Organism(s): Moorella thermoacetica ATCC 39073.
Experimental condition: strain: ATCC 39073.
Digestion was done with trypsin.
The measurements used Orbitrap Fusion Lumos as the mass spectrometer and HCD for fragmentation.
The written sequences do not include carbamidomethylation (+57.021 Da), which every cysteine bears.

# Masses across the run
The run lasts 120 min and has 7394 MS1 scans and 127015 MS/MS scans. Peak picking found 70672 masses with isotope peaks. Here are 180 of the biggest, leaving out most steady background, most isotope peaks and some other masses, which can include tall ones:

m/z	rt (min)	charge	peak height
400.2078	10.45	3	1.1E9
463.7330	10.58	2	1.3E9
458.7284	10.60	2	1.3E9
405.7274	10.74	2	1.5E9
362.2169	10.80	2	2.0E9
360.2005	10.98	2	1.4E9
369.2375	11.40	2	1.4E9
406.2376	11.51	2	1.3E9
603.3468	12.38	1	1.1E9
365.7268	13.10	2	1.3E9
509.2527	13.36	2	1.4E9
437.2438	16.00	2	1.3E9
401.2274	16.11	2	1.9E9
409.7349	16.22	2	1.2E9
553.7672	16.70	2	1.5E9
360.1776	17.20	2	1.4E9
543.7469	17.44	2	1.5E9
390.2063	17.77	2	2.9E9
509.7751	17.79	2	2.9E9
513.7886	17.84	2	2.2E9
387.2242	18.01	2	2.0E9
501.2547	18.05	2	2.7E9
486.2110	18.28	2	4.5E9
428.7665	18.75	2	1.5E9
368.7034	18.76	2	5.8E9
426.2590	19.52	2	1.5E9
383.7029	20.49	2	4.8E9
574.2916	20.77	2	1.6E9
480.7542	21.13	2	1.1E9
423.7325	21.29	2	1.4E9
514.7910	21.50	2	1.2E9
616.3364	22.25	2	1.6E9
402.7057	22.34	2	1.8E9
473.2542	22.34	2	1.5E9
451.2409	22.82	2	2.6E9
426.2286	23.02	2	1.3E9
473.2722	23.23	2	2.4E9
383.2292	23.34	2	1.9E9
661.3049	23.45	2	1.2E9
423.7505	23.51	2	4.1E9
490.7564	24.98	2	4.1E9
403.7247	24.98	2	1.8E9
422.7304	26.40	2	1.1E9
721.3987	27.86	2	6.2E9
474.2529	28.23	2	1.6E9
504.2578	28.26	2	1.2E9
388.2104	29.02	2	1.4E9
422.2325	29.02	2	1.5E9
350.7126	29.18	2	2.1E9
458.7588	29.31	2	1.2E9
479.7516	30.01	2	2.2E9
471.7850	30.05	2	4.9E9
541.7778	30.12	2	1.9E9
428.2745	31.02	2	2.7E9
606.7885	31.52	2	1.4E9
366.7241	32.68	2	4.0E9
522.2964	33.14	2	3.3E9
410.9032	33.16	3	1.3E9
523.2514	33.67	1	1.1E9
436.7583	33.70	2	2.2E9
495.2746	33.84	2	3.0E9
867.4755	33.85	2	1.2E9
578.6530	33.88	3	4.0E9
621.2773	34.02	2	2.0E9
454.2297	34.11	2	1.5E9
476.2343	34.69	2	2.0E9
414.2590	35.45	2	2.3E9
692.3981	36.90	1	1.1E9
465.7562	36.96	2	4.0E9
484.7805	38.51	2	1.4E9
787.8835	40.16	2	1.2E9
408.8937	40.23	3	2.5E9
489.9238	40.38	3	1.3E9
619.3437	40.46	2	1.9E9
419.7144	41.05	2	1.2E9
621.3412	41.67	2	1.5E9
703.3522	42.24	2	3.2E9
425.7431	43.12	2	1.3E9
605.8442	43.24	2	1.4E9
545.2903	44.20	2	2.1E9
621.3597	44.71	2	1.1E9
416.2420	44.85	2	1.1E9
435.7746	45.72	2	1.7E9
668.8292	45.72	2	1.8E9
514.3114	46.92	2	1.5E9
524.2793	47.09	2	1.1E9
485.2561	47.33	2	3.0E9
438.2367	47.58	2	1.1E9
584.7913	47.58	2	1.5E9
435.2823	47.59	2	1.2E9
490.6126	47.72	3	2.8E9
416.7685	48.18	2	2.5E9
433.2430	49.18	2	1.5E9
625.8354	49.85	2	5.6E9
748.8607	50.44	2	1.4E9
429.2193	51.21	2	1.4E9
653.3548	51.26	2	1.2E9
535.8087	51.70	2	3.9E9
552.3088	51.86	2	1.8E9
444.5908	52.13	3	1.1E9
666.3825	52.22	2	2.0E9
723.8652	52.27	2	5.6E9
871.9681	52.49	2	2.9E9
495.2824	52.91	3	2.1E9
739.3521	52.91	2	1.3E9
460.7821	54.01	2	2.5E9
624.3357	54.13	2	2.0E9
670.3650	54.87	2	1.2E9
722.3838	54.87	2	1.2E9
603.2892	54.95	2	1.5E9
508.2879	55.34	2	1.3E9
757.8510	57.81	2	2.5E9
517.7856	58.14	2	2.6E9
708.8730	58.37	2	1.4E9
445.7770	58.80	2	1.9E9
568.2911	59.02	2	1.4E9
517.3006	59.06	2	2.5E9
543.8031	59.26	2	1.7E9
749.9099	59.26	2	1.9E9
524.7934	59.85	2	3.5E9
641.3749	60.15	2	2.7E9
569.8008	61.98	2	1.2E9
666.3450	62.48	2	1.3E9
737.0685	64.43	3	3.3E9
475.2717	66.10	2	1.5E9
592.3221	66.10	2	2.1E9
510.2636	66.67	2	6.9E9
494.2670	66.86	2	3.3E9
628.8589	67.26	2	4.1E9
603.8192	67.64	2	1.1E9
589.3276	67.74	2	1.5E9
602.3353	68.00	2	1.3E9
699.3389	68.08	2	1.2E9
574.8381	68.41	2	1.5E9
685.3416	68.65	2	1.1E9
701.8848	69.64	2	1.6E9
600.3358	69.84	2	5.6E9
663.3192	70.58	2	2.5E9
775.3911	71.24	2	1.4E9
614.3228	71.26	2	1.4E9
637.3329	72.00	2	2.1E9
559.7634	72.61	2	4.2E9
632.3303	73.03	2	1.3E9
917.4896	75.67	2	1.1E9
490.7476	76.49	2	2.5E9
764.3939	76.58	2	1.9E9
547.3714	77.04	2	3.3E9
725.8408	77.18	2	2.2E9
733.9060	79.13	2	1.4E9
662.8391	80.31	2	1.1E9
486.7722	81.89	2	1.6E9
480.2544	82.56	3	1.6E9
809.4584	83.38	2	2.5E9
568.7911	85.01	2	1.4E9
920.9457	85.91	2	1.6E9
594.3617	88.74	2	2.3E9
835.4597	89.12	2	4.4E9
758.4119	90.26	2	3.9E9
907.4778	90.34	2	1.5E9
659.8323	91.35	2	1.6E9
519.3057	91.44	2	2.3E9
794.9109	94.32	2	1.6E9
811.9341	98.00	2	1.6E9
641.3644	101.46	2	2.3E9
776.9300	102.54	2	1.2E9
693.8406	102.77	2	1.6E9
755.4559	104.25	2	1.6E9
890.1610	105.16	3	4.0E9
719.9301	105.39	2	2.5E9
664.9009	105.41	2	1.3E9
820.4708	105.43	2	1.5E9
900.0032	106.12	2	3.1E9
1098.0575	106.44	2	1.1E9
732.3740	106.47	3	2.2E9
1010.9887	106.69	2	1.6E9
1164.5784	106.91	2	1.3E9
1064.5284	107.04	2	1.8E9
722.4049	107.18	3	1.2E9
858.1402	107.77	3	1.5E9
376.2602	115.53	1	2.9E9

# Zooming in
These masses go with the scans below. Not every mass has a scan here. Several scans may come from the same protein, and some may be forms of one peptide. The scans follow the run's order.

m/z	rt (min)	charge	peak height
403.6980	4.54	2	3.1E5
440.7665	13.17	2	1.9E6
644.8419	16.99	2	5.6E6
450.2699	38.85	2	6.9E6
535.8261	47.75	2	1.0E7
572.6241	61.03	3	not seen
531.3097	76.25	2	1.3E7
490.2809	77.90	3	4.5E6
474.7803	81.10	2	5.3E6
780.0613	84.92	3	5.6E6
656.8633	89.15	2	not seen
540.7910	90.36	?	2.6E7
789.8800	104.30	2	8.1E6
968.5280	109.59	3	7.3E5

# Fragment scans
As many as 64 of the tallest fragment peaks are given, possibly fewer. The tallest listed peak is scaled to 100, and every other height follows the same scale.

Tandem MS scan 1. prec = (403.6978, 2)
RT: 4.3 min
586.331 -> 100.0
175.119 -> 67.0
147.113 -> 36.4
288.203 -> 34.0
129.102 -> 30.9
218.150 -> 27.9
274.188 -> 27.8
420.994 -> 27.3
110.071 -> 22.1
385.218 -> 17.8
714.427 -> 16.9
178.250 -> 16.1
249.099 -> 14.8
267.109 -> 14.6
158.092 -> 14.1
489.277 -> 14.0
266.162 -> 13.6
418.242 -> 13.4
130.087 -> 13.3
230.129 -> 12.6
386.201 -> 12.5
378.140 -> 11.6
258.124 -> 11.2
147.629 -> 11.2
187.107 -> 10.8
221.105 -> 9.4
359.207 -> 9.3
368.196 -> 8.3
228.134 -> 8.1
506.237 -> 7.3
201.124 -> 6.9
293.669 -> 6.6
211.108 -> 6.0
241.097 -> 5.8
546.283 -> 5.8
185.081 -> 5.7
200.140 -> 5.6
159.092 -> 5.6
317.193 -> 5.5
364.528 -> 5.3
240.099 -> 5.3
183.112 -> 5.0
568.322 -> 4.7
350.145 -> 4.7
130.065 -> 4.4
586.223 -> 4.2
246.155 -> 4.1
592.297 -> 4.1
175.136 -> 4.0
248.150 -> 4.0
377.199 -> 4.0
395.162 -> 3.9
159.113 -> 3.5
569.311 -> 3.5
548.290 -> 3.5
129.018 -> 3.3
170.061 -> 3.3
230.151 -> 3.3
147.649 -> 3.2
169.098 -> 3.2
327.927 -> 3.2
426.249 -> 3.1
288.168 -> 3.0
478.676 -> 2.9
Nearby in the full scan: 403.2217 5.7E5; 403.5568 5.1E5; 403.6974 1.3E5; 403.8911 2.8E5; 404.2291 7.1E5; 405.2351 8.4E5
Plausible peptides: no peptide assigned
Part of the spectrum fits: VQEHKPATAAR, charge 3, m/z 403.22; its peaks: 175.119 y1, 228.134 b2, 246.155 y2, 317.193 y3, 418.242 y4, 489.277 y5, 586.331 y6, 714.427 y7

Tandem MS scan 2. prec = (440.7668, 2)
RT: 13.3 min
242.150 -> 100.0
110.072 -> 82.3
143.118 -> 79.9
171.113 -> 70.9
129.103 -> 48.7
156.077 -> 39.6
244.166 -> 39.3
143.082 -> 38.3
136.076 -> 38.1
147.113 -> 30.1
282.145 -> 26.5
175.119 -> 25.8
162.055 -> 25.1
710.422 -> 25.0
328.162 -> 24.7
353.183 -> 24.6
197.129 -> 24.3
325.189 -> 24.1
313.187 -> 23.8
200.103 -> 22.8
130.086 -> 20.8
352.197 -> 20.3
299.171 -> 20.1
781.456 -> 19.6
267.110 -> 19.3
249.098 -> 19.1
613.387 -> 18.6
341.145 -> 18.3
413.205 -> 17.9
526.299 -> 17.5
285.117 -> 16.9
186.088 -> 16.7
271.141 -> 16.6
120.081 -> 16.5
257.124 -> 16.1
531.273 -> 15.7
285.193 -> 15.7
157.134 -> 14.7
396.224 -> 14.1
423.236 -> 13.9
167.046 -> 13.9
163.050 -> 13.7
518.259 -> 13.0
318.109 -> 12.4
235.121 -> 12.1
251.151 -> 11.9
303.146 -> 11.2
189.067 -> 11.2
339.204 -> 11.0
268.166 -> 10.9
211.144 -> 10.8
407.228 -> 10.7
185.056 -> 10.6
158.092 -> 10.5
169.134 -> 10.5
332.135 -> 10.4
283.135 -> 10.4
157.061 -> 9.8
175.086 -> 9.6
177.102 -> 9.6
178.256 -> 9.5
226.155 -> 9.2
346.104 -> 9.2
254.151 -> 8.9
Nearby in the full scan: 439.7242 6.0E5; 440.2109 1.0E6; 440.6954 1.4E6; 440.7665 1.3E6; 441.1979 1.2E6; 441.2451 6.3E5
Plausible peptides: {"VAAILHEK": "very high"}
Assignments: 110.072 imm(H), 129.103 y1-H2O, 130.086 y1-NH3, 143.118 a2, 147.113 y1, 171.113 b2, 242.150 b3, 526.299 y4, 710.422 y6, 781.456 y7

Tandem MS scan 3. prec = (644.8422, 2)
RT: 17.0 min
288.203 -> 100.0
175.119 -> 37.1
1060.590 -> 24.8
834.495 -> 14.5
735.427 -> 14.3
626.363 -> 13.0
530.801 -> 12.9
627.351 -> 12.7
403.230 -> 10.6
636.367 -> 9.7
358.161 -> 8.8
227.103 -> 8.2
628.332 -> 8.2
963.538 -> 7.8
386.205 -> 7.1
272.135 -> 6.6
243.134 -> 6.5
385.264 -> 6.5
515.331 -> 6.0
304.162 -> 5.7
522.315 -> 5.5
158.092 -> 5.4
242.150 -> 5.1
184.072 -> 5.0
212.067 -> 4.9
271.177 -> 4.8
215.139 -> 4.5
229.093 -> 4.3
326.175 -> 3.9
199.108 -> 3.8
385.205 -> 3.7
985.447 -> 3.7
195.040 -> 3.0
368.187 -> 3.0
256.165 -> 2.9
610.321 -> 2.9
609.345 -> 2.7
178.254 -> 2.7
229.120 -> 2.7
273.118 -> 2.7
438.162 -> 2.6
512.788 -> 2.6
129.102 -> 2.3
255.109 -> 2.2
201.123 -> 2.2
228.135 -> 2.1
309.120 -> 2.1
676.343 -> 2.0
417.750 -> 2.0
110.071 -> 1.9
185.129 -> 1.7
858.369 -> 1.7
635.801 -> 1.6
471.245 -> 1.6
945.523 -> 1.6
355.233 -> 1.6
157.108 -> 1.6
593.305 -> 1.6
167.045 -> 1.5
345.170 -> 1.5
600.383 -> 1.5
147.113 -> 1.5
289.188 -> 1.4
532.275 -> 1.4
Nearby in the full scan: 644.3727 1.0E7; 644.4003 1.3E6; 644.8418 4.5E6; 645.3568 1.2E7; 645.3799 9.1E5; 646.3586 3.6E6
Plausible peptides: {"NNPEVVNHPLR": "very high"}
Assignments: 110.071 imm(H), 157.108 y1-H2O, 158.092 y1-NH3, 175.119 y1, 199.108 internal PE-CO, 201.123 internal EV-CO, 212.067 b2-NH3, 227.103 internal PE, 229.093 b2, 229.120 internal EV, 271.177 y2-NH3, 288.203 y2, 309.120 b3-NH3, 417.750 y7^2, 438.162 b4-NH3, 522.315 y4, 530.801 y9^2, 676.343 internal PEVVNH, 735.427 y6, 834.495 y7, 945.523 y8-H2O, 963.538 y8, 1060.590 y9

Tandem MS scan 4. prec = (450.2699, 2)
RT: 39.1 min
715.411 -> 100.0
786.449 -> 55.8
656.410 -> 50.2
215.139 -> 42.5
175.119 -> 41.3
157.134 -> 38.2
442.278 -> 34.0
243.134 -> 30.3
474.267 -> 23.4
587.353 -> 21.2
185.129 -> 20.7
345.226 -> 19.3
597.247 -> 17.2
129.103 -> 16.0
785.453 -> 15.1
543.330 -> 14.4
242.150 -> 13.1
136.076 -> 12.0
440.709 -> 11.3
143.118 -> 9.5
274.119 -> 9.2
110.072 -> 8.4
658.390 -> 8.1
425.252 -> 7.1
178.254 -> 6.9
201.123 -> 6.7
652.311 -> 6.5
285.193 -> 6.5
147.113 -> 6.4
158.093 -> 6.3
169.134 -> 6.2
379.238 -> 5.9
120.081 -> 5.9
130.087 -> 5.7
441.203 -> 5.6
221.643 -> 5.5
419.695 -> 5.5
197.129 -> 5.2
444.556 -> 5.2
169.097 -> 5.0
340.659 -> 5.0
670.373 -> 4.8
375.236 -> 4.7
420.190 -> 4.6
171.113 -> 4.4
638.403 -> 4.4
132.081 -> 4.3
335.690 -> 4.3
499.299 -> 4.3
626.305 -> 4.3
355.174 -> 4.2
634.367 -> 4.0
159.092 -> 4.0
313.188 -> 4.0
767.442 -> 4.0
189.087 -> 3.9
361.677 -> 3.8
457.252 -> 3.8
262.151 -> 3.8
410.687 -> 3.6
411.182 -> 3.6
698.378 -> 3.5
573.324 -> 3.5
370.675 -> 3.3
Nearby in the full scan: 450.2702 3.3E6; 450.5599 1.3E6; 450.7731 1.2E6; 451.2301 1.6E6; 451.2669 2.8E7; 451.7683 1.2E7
Plausible peptides: {"LAGAIEGLR": "very high"}
Assignments: 143.118 internal GL-CO, 157.134 a2, 158.093 y1-NH3, 171.113 internal GL, 175.119 y1, 185.129 b2, 215.139 internal IE-CO, 242.150 b3, 243.134 internal IE, 285.193 a4, 313.188 b4, 345.226 y3, 474.267 y4, 587.353 y5, 658.390 y6, 698.378 y7-NH3, 715.411 y7, 786.449 y8

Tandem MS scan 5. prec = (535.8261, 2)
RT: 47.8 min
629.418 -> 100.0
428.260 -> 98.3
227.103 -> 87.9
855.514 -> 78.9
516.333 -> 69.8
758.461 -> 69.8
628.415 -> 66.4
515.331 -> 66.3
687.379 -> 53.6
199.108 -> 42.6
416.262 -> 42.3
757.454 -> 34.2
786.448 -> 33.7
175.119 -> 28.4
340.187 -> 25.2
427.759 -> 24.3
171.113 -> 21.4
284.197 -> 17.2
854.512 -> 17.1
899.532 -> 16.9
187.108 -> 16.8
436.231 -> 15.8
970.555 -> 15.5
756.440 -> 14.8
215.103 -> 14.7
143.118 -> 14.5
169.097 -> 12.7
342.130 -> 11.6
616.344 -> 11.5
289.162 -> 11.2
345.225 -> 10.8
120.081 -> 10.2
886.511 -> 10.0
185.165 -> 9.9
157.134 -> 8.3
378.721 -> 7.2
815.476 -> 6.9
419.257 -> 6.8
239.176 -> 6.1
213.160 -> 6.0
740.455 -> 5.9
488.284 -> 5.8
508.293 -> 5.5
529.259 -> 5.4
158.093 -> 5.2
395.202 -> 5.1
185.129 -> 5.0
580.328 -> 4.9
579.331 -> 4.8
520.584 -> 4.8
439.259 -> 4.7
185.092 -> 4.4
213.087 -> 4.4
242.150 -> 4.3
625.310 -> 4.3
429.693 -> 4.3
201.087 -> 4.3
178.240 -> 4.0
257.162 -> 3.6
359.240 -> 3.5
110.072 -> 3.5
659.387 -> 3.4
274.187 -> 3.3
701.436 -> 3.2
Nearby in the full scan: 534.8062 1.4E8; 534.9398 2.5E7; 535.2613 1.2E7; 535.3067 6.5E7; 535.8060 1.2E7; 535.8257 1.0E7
Plausible peptides: {"VALVAQELAR at M+1": "very high"}
Assignments: 143.118 a2, 158.093 y1-NH3, 171.113 b2, 175.119 y1, 284.197 b3, 359.240 y3, 488.284 y4, 616.344 y5, 687.379 y6, 786.448 y7, 899.532 y8

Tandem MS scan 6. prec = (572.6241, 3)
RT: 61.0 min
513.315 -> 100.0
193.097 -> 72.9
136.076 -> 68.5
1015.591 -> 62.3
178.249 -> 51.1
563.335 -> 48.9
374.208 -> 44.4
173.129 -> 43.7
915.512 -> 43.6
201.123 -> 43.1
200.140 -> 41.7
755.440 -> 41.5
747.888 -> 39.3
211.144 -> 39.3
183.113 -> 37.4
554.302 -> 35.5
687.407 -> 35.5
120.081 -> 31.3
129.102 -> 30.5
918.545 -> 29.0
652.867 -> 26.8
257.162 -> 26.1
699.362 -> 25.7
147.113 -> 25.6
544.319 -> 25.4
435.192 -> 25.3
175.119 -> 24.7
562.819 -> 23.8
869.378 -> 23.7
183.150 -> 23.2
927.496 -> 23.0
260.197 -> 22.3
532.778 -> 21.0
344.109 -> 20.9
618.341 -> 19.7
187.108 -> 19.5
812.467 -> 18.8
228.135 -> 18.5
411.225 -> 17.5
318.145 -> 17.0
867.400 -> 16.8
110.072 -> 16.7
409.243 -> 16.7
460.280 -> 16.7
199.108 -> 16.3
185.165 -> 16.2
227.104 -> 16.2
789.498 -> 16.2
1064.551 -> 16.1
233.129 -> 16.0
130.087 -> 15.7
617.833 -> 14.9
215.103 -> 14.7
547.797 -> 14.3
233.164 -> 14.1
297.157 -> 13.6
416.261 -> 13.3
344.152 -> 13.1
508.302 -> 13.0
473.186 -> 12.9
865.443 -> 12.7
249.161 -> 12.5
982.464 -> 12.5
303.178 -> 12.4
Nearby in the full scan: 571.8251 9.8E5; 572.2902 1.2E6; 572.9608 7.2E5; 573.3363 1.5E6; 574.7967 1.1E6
Plausible peptides: {"GYPYGLHDGEIPLGAR at M+1": "very high"}
Assignments: 110.072 imm(H), 136.076 imm(Y), 175.119 y1, 193.097 a2, 257.162 y5^2, 303.178 y3, 318.145 b3, 416.261 y4, 513.315 y5, 532.778 y10^2, 617.833 y12^2, 699.362 y13^2, 747.888 y14^2, 755.440 y7, 812.467 y8, 927.496 y9, 1064.551 y10

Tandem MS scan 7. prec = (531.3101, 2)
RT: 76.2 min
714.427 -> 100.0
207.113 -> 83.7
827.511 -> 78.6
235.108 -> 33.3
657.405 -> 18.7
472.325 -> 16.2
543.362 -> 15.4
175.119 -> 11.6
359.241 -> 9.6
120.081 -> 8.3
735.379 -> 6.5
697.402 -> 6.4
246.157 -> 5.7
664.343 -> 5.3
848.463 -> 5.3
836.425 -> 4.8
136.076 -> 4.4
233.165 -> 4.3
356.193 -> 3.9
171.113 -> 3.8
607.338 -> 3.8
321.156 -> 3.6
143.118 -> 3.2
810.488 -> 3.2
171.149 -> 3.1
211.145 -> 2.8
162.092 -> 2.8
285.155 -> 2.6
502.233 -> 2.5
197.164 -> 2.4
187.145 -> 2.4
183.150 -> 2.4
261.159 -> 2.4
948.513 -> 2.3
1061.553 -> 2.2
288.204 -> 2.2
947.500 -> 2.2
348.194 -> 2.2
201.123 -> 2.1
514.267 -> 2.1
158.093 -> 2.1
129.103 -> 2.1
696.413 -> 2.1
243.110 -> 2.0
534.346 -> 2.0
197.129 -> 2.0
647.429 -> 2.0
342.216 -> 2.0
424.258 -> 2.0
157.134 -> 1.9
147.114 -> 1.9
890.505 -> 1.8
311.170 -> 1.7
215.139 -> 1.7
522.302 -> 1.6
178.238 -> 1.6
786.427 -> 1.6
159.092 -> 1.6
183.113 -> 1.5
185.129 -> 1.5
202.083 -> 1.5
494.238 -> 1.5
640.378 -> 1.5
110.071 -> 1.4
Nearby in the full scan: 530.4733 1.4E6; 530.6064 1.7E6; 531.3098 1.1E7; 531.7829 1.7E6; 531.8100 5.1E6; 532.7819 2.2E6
Plausible peptides: {"SFLGNALLAR": "high"}
Assignments: 120.081 imm(F), 143.118 internal LG-CO, 157.134 internal AL-CO, 158.093 y1-NH3, 171.113 internal LG, 175.119 y1, 185.129 internal AL, 207.113 a2, 233.165 internal FL-CO, 235.108 b2, 243.110 internal GNA, 246.157 y2, 261.159 internal FL, 285.155 internal LGN, 342.216 y3-NH3, 348.194 b3, 356.193 internal LGNA, 359.241 y3, 472.325 y4, 502.233 b5-NH3, 522.302 parent-H2O^2, 543.362 y5, 640.378 y6-NH3, 657.405 y6, 697.402 y7-NH3, 714.427 y7, 810.488 y8-NH3, 827.511 y8

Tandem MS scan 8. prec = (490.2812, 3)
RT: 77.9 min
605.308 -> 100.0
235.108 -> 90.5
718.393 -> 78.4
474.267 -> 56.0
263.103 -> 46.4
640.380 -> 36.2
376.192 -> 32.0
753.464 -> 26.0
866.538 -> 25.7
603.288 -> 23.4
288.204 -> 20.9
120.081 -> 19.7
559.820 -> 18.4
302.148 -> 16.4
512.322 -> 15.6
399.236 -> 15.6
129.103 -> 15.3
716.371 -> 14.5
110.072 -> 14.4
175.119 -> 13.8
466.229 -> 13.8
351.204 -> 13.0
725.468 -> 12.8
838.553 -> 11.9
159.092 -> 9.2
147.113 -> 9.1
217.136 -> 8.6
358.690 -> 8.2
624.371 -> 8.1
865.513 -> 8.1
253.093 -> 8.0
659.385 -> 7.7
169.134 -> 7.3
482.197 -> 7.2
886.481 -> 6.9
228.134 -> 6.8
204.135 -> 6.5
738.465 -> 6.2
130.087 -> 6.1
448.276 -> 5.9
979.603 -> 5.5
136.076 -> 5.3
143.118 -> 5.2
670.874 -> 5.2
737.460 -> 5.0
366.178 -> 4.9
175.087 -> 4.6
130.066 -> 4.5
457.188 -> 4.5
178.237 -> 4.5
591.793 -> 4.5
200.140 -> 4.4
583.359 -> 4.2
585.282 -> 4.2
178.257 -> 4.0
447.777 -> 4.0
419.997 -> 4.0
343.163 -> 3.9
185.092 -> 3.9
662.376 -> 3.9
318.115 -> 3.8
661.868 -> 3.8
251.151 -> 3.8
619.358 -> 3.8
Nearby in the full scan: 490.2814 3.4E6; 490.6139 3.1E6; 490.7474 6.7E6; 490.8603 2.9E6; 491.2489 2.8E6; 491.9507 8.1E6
Plausible peptides: {"RLEIAGLLHDFGK": "very high"}
Assignments: 110.072 imm(H), 120.081 imm(F), 129.103 y1-H2O, 130.087 y1-NH3, 147.113 y1, 204.135 y2, 302.148 y5^2, 351.204 y3, 358.690 y6^2, 366.178 internal LHD, 399.236 b3, 466.229 y4, 512.322 b4, 559.820 b10^2, 583.359 b5, 585.282 y5-H2O, 603.288 y5, 640.380 b6, 661.868 b12^2, 662.376 b12^2 13C, 716.371 y6, 725.468 a7, 753.464 b7, 838.553 a8, 866.538 b8, 886.481 y8

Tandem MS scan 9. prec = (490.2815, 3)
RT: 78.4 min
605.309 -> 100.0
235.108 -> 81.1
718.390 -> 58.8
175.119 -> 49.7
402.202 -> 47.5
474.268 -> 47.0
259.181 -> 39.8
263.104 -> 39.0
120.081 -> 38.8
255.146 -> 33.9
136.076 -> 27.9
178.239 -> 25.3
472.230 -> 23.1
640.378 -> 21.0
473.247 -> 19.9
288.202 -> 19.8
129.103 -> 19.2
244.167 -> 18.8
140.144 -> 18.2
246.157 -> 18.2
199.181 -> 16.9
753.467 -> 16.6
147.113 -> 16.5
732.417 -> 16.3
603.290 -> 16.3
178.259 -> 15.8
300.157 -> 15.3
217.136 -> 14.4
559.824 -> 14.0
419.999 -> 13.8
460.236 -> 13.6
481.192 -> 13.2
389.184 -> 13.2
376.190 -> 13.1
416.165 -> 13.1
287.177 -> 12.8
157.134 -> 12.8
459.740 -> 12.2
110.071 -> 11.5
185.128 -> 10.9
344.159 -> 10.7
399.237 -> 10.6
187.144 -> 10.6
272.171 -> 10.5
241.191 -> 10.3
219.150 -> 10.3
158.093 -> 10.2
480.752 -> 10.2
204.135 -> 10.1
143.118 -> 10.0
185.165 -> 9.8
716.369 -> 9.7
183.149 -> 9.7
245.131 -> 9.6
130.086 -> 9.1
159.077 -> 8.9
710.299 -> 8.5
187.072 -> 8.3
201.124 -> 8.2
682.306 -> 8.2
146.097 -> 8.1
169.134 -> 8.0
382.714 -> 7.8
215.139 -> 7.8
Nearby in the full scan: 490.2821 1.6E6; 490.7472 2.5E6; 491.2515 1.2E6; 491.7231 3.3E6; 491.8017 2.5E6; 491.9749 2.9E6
The same precursor as scan 8. The peaks in common include that scan's b3, b6, b7, b10^2, y1, y2, y5 and y6.
Plausible peptides: {"RLEIAGLLHDFGK": "high"}
Assignments: 110.071 imm(H), 120.081 imm(F), 129.103 y1-H2O, 130.086 y1-NH3, 147.113 y1, 204.135 y2, 399.237 b3, 559.824 b10^2, 603.290 y5, 640.378 b6, 716.369 y6, 753.467 b7
Probable co-eluting peptide: DFLMGEIR, charge 2, m/z 490.75; its peaks: 175.119 y1, 263.104 b2, 288.202 y2, 376.190 b3, 474.268 y4, 605.309 y5, 718.390 y6

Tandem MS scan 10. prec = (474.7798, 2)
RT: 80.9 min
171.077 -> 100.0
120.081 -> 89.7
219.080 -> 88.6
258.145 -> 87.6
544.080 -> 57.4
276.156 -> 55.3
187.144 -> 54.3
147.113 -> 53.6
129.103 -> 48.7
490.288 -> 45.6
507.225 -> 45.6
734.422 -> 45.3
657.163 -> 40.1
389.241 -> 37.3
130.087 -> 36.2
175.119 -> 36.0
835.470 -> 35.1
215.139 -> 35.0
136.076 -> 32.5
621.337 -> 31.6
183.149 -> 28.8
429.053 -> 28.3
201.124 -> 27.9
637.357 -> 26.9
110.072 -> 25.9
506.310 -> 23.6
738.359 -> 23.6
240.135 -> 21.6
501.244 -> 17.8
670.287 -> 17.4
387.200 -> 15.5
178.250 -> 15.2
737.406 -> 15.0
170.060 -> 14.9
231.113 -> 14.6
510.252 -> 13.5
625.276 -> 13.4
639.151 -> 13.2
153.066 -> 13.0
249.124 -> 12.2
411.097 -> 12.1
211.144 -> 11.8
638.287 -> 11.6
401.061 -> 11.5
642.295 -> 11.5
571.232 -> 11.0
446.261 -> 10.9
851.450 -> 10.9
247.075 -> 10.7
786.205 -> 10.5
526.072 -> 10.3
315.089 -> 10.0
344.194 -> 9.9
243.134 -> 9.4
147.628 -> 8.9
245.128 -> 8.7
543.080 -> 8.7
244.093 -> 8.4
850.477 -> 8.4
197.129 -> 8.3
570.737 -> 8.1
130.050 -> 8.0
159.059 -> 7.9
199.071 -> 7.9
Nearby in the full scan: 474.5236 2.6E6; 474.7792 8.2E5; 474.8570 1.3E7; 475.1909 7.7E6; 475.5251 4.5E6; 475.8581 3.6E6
Plausible peptides: {"ITIDLFAR": "very high"}
Assignments: 120.081 imm(F), 175.119 y1, 187.144 a2, 197.129 b2-H2O, 215.139 b2, 506.310 y4, 621.337 y5, 734.422 y6, 835.470 y7

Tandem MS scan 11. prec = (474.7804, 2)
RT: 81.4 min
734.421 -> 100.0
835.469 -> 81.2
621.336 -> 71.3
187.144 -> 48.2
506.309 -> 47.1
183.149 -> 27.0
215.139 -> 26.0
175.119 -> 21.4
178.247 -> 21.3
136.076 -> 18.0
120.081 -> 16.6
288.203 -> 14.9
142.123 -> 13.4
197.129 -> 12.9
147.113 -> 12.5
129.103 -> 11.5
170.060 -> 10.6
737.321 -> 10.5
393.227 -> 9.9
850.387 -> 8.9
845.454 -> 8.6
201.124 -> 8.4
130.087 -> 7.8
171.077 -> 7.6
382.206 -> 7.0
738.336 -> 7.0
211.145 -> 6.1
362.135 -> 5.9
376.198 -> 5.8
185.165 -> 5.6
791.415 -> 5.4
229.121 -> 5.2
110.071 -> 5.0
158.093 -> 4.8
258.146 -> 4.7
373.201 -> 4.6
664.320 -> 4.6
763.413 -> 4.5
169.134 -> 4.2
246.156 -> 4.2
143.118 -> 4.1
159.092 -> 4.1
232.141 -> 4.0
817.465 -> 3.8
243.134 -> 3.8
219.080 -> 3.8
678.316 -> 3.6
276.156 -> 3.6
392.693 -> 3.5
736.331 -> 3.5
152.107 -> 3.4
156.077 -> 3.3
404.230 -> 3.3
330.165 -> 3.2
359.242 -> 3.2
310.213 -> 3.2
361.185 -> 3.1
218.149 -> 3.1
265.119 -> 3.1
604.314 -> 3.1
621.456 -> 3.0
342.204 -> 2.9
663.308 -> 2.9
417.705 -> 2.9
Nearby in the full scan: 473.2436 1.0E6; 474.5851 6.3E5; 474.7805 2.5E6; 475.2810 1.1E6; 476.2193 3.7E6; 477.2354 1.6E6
Same precursor as scan 10. Shared peaks include that scan's b2, y1, y4, y5, y6 and y7.
Plausible peptides: {"ITIDLFAR": "very high"}
Assignments: 120.081 imm(F), 158.093 y1-NH3, 175.119 y1, 187.144 a2, 197.129 b2-H2O, 201.124 internal ID-CO, 215.139 b2, 229.121 internal ID, 246.156 y2, 310.213 b3-H2O, 330.165 internal TID, 342.204 internal IDL, 376.198 y3-NH3, 393.227 y3, 506.309 y4, 604.314 y5-NH3, 621.336 y5, 734.421 y6, 817.465 y7-H2O, 835.469 y7

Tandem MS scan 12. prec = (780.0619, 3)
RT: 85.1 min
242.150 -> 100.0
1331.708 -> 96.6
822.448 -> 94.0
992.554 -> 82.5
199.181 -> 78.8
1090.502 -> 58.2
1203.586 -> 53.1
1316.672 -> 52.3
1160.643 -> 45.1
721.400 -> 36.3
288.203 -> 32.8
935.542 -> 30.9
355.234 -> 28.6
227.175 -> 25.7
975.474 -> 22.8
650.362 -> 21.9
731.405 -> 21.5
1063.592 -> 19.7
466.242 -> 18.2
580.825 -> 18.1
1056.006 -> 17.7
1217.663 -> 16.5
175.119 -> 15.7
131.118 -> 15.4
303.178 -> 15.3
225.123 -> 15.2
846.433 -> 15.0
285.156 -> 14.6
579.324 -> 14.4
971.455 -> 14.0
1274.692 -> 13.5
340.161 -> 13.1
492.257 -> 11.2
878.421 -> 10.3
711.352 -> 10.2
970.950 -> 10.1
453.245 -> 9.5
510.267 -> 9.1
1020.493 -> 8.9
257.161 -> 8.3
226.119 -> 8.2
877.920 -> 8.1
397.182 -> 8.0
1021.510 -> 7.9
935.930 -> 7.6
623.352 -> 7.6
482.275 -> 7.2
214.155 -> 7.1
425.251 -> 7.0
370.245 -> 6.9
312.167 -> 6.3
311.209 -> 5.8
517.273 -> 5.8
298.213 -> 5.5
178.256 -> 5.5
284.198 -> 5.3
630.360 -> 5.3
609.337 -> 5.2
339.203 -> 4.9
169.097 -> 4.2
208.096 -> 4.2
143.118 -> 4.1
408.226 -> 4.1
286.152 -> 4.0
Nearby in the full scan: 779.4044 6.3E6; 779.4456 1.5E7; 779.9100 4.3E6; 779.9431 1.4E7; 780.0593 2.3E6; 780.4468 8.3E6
Plausible peptides: {"IIAVADAFDAMTSNRPYQPTR at M+1": "high"}
Assignments: 175.119 y1, 199.181 a2, 227.175 b2, 298.213 b3, 711.352 y12^2, 877.920 y15^2, 878.421 y15^2 13C, 970.950 y17^2, 971.455 y17^2 13C, 1020.493 y18^2, 1056.006 y19^2

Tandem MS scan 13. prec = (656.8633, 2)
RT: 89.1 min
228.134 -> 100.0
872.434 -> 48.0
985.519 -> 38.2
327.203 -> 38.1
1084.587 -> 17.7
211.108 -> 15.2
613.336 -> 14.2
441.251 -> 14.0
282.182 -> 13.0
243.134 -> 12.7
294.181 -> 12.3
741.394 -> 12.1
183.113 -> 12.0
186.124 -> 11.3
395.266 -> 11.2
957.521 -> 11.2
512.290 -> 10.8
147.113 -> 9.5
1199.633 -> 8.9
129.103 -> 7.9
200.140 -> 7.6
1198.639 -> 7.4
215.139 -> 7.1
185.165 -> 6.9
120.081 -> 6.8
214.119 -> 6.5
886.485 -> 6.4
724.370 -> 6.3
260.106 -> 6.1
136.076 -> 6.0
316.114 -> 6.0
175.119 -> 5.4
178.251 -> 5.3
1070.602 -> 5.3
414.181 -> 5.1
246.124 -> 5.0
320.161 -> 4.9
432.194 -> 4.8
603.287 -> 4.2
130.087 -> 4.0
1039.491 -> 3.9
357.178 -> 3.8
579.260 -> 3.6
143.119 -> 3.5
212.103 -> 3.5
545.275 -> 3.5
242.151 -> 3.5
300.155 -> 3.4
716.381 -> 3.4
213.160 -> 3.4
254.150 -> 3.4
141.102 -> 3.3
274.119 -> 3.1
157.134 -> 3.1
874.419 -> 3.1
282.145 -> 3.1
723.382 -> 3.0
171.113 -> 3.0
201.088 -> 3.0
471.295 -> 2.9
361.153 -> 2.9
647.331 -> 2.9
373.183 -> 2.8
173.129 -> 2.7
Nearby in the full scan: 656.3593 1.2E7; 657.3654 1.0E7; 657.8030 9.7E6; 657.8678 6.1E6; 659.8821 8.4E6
Plausible peptides: {"INVIMQTAFFK at M+1": "high"}
Assignments: 120.081 imm(F), 129.103 y1-H2O, 130.087 y1-NH3, 147.113 y1, 185.165 internal VI-CO, 186.124 internal NV-CO, 200.140 a2, 211.108 b2-NH3, 213.160 internal VI, 214.119 internal NV, 228.134 b2, 260.106 internal MQ, 294.181 y2, 320.161 internal TAF, 327.203 b3, 361.153 internal MQT, 432.194 internal MQTA, 441.251 y3, 512.290 y4, 613.336 y5, 723.382 y6-H2O, 724.370 y6-NH3, 741.394 y6, 872.434 y7, 985.519 y8, 1084.587 y9, 1198.639 y10, 1199.633 y10 13C

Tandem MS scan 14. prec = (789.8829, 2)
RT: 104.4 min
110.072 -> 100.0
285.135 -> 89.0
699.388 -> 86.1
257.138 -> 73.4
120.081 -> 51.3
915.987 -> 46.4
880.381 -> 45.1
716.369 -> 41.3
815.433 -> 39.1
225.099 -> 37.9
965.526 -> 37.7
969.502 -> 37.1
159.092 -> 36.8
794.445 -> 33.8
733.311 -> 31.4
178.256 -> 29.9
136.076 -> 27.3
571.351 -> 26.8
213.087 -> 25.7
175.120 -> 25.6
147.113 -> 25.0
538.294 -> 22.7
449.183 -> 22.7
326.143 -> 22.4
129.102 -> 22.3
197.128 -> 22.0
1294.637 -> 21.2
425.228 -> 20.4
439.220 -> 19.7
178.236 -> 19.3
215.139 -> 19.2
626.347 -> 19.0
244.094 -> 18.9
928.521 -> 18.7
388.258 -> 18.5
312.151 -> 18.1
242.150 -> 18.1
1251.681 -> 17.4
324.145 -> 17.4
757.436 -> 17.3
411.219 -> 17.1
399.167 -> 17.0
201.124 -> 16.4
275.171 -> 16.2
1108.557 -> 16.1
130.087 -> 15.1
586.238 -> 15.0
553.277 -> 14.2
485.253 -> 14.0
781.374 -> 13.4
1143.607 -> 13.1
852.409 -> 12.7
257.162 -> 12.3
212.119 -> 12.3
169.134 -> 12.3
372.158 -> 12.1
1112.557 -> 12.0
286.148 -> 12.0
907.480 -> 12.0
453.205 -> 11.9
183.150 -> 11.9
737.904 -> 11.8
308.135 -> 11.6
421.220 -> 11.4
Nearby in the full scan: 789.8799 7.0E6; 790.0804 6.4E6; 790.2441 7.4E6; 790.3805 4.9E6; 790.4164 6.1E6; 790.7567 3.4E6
Plausible peptides: unknown

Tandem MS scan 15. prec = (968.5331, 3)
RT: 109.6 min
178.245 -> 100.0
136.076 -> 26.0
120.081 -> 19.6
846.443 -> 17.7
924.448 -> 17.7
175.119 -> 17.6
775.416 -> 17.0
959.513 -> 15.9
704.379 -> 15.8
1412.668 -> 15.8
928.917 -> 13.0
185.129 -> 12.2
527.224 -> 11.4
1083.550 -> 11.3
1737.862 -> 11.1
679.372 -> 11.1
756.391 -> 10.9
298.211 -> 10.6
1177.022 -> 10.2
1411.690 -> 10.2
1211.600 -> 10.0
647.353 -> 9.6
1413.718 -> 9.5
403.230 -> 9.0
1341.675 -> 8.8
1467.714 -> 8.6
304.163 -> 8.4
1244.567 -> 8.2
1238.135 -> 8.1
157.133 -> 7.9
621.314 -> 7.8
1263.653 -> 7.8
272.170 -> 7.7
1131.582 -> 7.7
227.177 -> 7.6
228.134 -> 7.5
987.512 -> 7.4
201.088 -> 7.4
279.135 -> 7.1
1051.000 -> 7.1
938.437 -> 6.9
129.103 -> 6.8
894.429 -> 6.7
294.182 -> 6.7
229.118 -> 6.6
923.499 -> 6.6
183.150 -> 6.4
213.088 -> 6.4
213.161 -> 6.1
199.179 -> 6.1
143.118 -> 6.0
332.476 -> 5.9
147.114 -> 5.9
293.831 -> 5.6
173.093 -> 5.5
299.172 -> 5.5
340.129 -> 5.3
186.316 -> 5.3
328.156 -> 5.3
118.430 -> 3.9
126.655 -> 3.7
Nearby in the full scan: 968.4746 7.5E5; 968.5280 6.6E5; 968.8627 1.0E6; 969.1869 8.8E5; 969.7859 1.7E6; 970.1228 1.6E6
Plausible peptides: unassigned

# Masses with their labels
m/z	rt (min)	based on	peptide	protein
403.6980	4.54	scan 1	unlabelled	-
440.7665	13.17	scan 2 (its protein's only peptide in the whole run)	VAAILHEK	CBS domain containing membrane protein (Q2RHD8) (rests on one peptide)
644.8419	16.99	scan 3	NNPEVVNHPLR	Metal dependent phosphohydrolase (Q2RFL2)
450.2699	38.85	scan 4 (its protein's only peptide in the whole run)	LAGAIEGLR	Plasmid stabilization system (Q2RJQ8) (rests on one peptide)
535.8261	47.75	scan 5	VALVAQELAR at M+1	Metal dependent phosphohydrolase (Q2RFL2)
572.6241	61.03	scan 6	GYPYGLHDGEIPLGAR at M+1	Metal dependent phosphohydrolase (Q2RFL2)
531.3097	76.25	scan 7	SFLGNALLAR	-
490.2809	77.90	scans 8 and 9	RLEIAGLLHDFGK	Metal dependent phosphohydrolase (Q2RFL2)
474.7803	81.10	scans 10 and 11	ITIDLFAR	Metal dependent phosphohydrolase (Q2RFL2)
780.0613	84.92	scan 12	IIAVADAFDAMTSNRPYQPTR at M+1	Metal dependent phosphohydrolase (Q2RFL2)
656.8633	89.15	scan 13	INVIMQTAFFK at M+1	Moth_0064
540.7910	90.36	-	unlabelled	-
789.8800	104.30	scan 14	unlabelled	-
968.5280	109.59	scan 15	unlabelled	-

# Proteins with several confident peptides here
- Scans 3, 5, 6, 8, 9, 10, 11 and 12: 6 peptides of Metal dependent phosphohydrolase (Moth_2495, Q2RFL2). These scans cover residues 34-43, 82-92, 222-229, 265-277 and 334-370 of its 400 residues.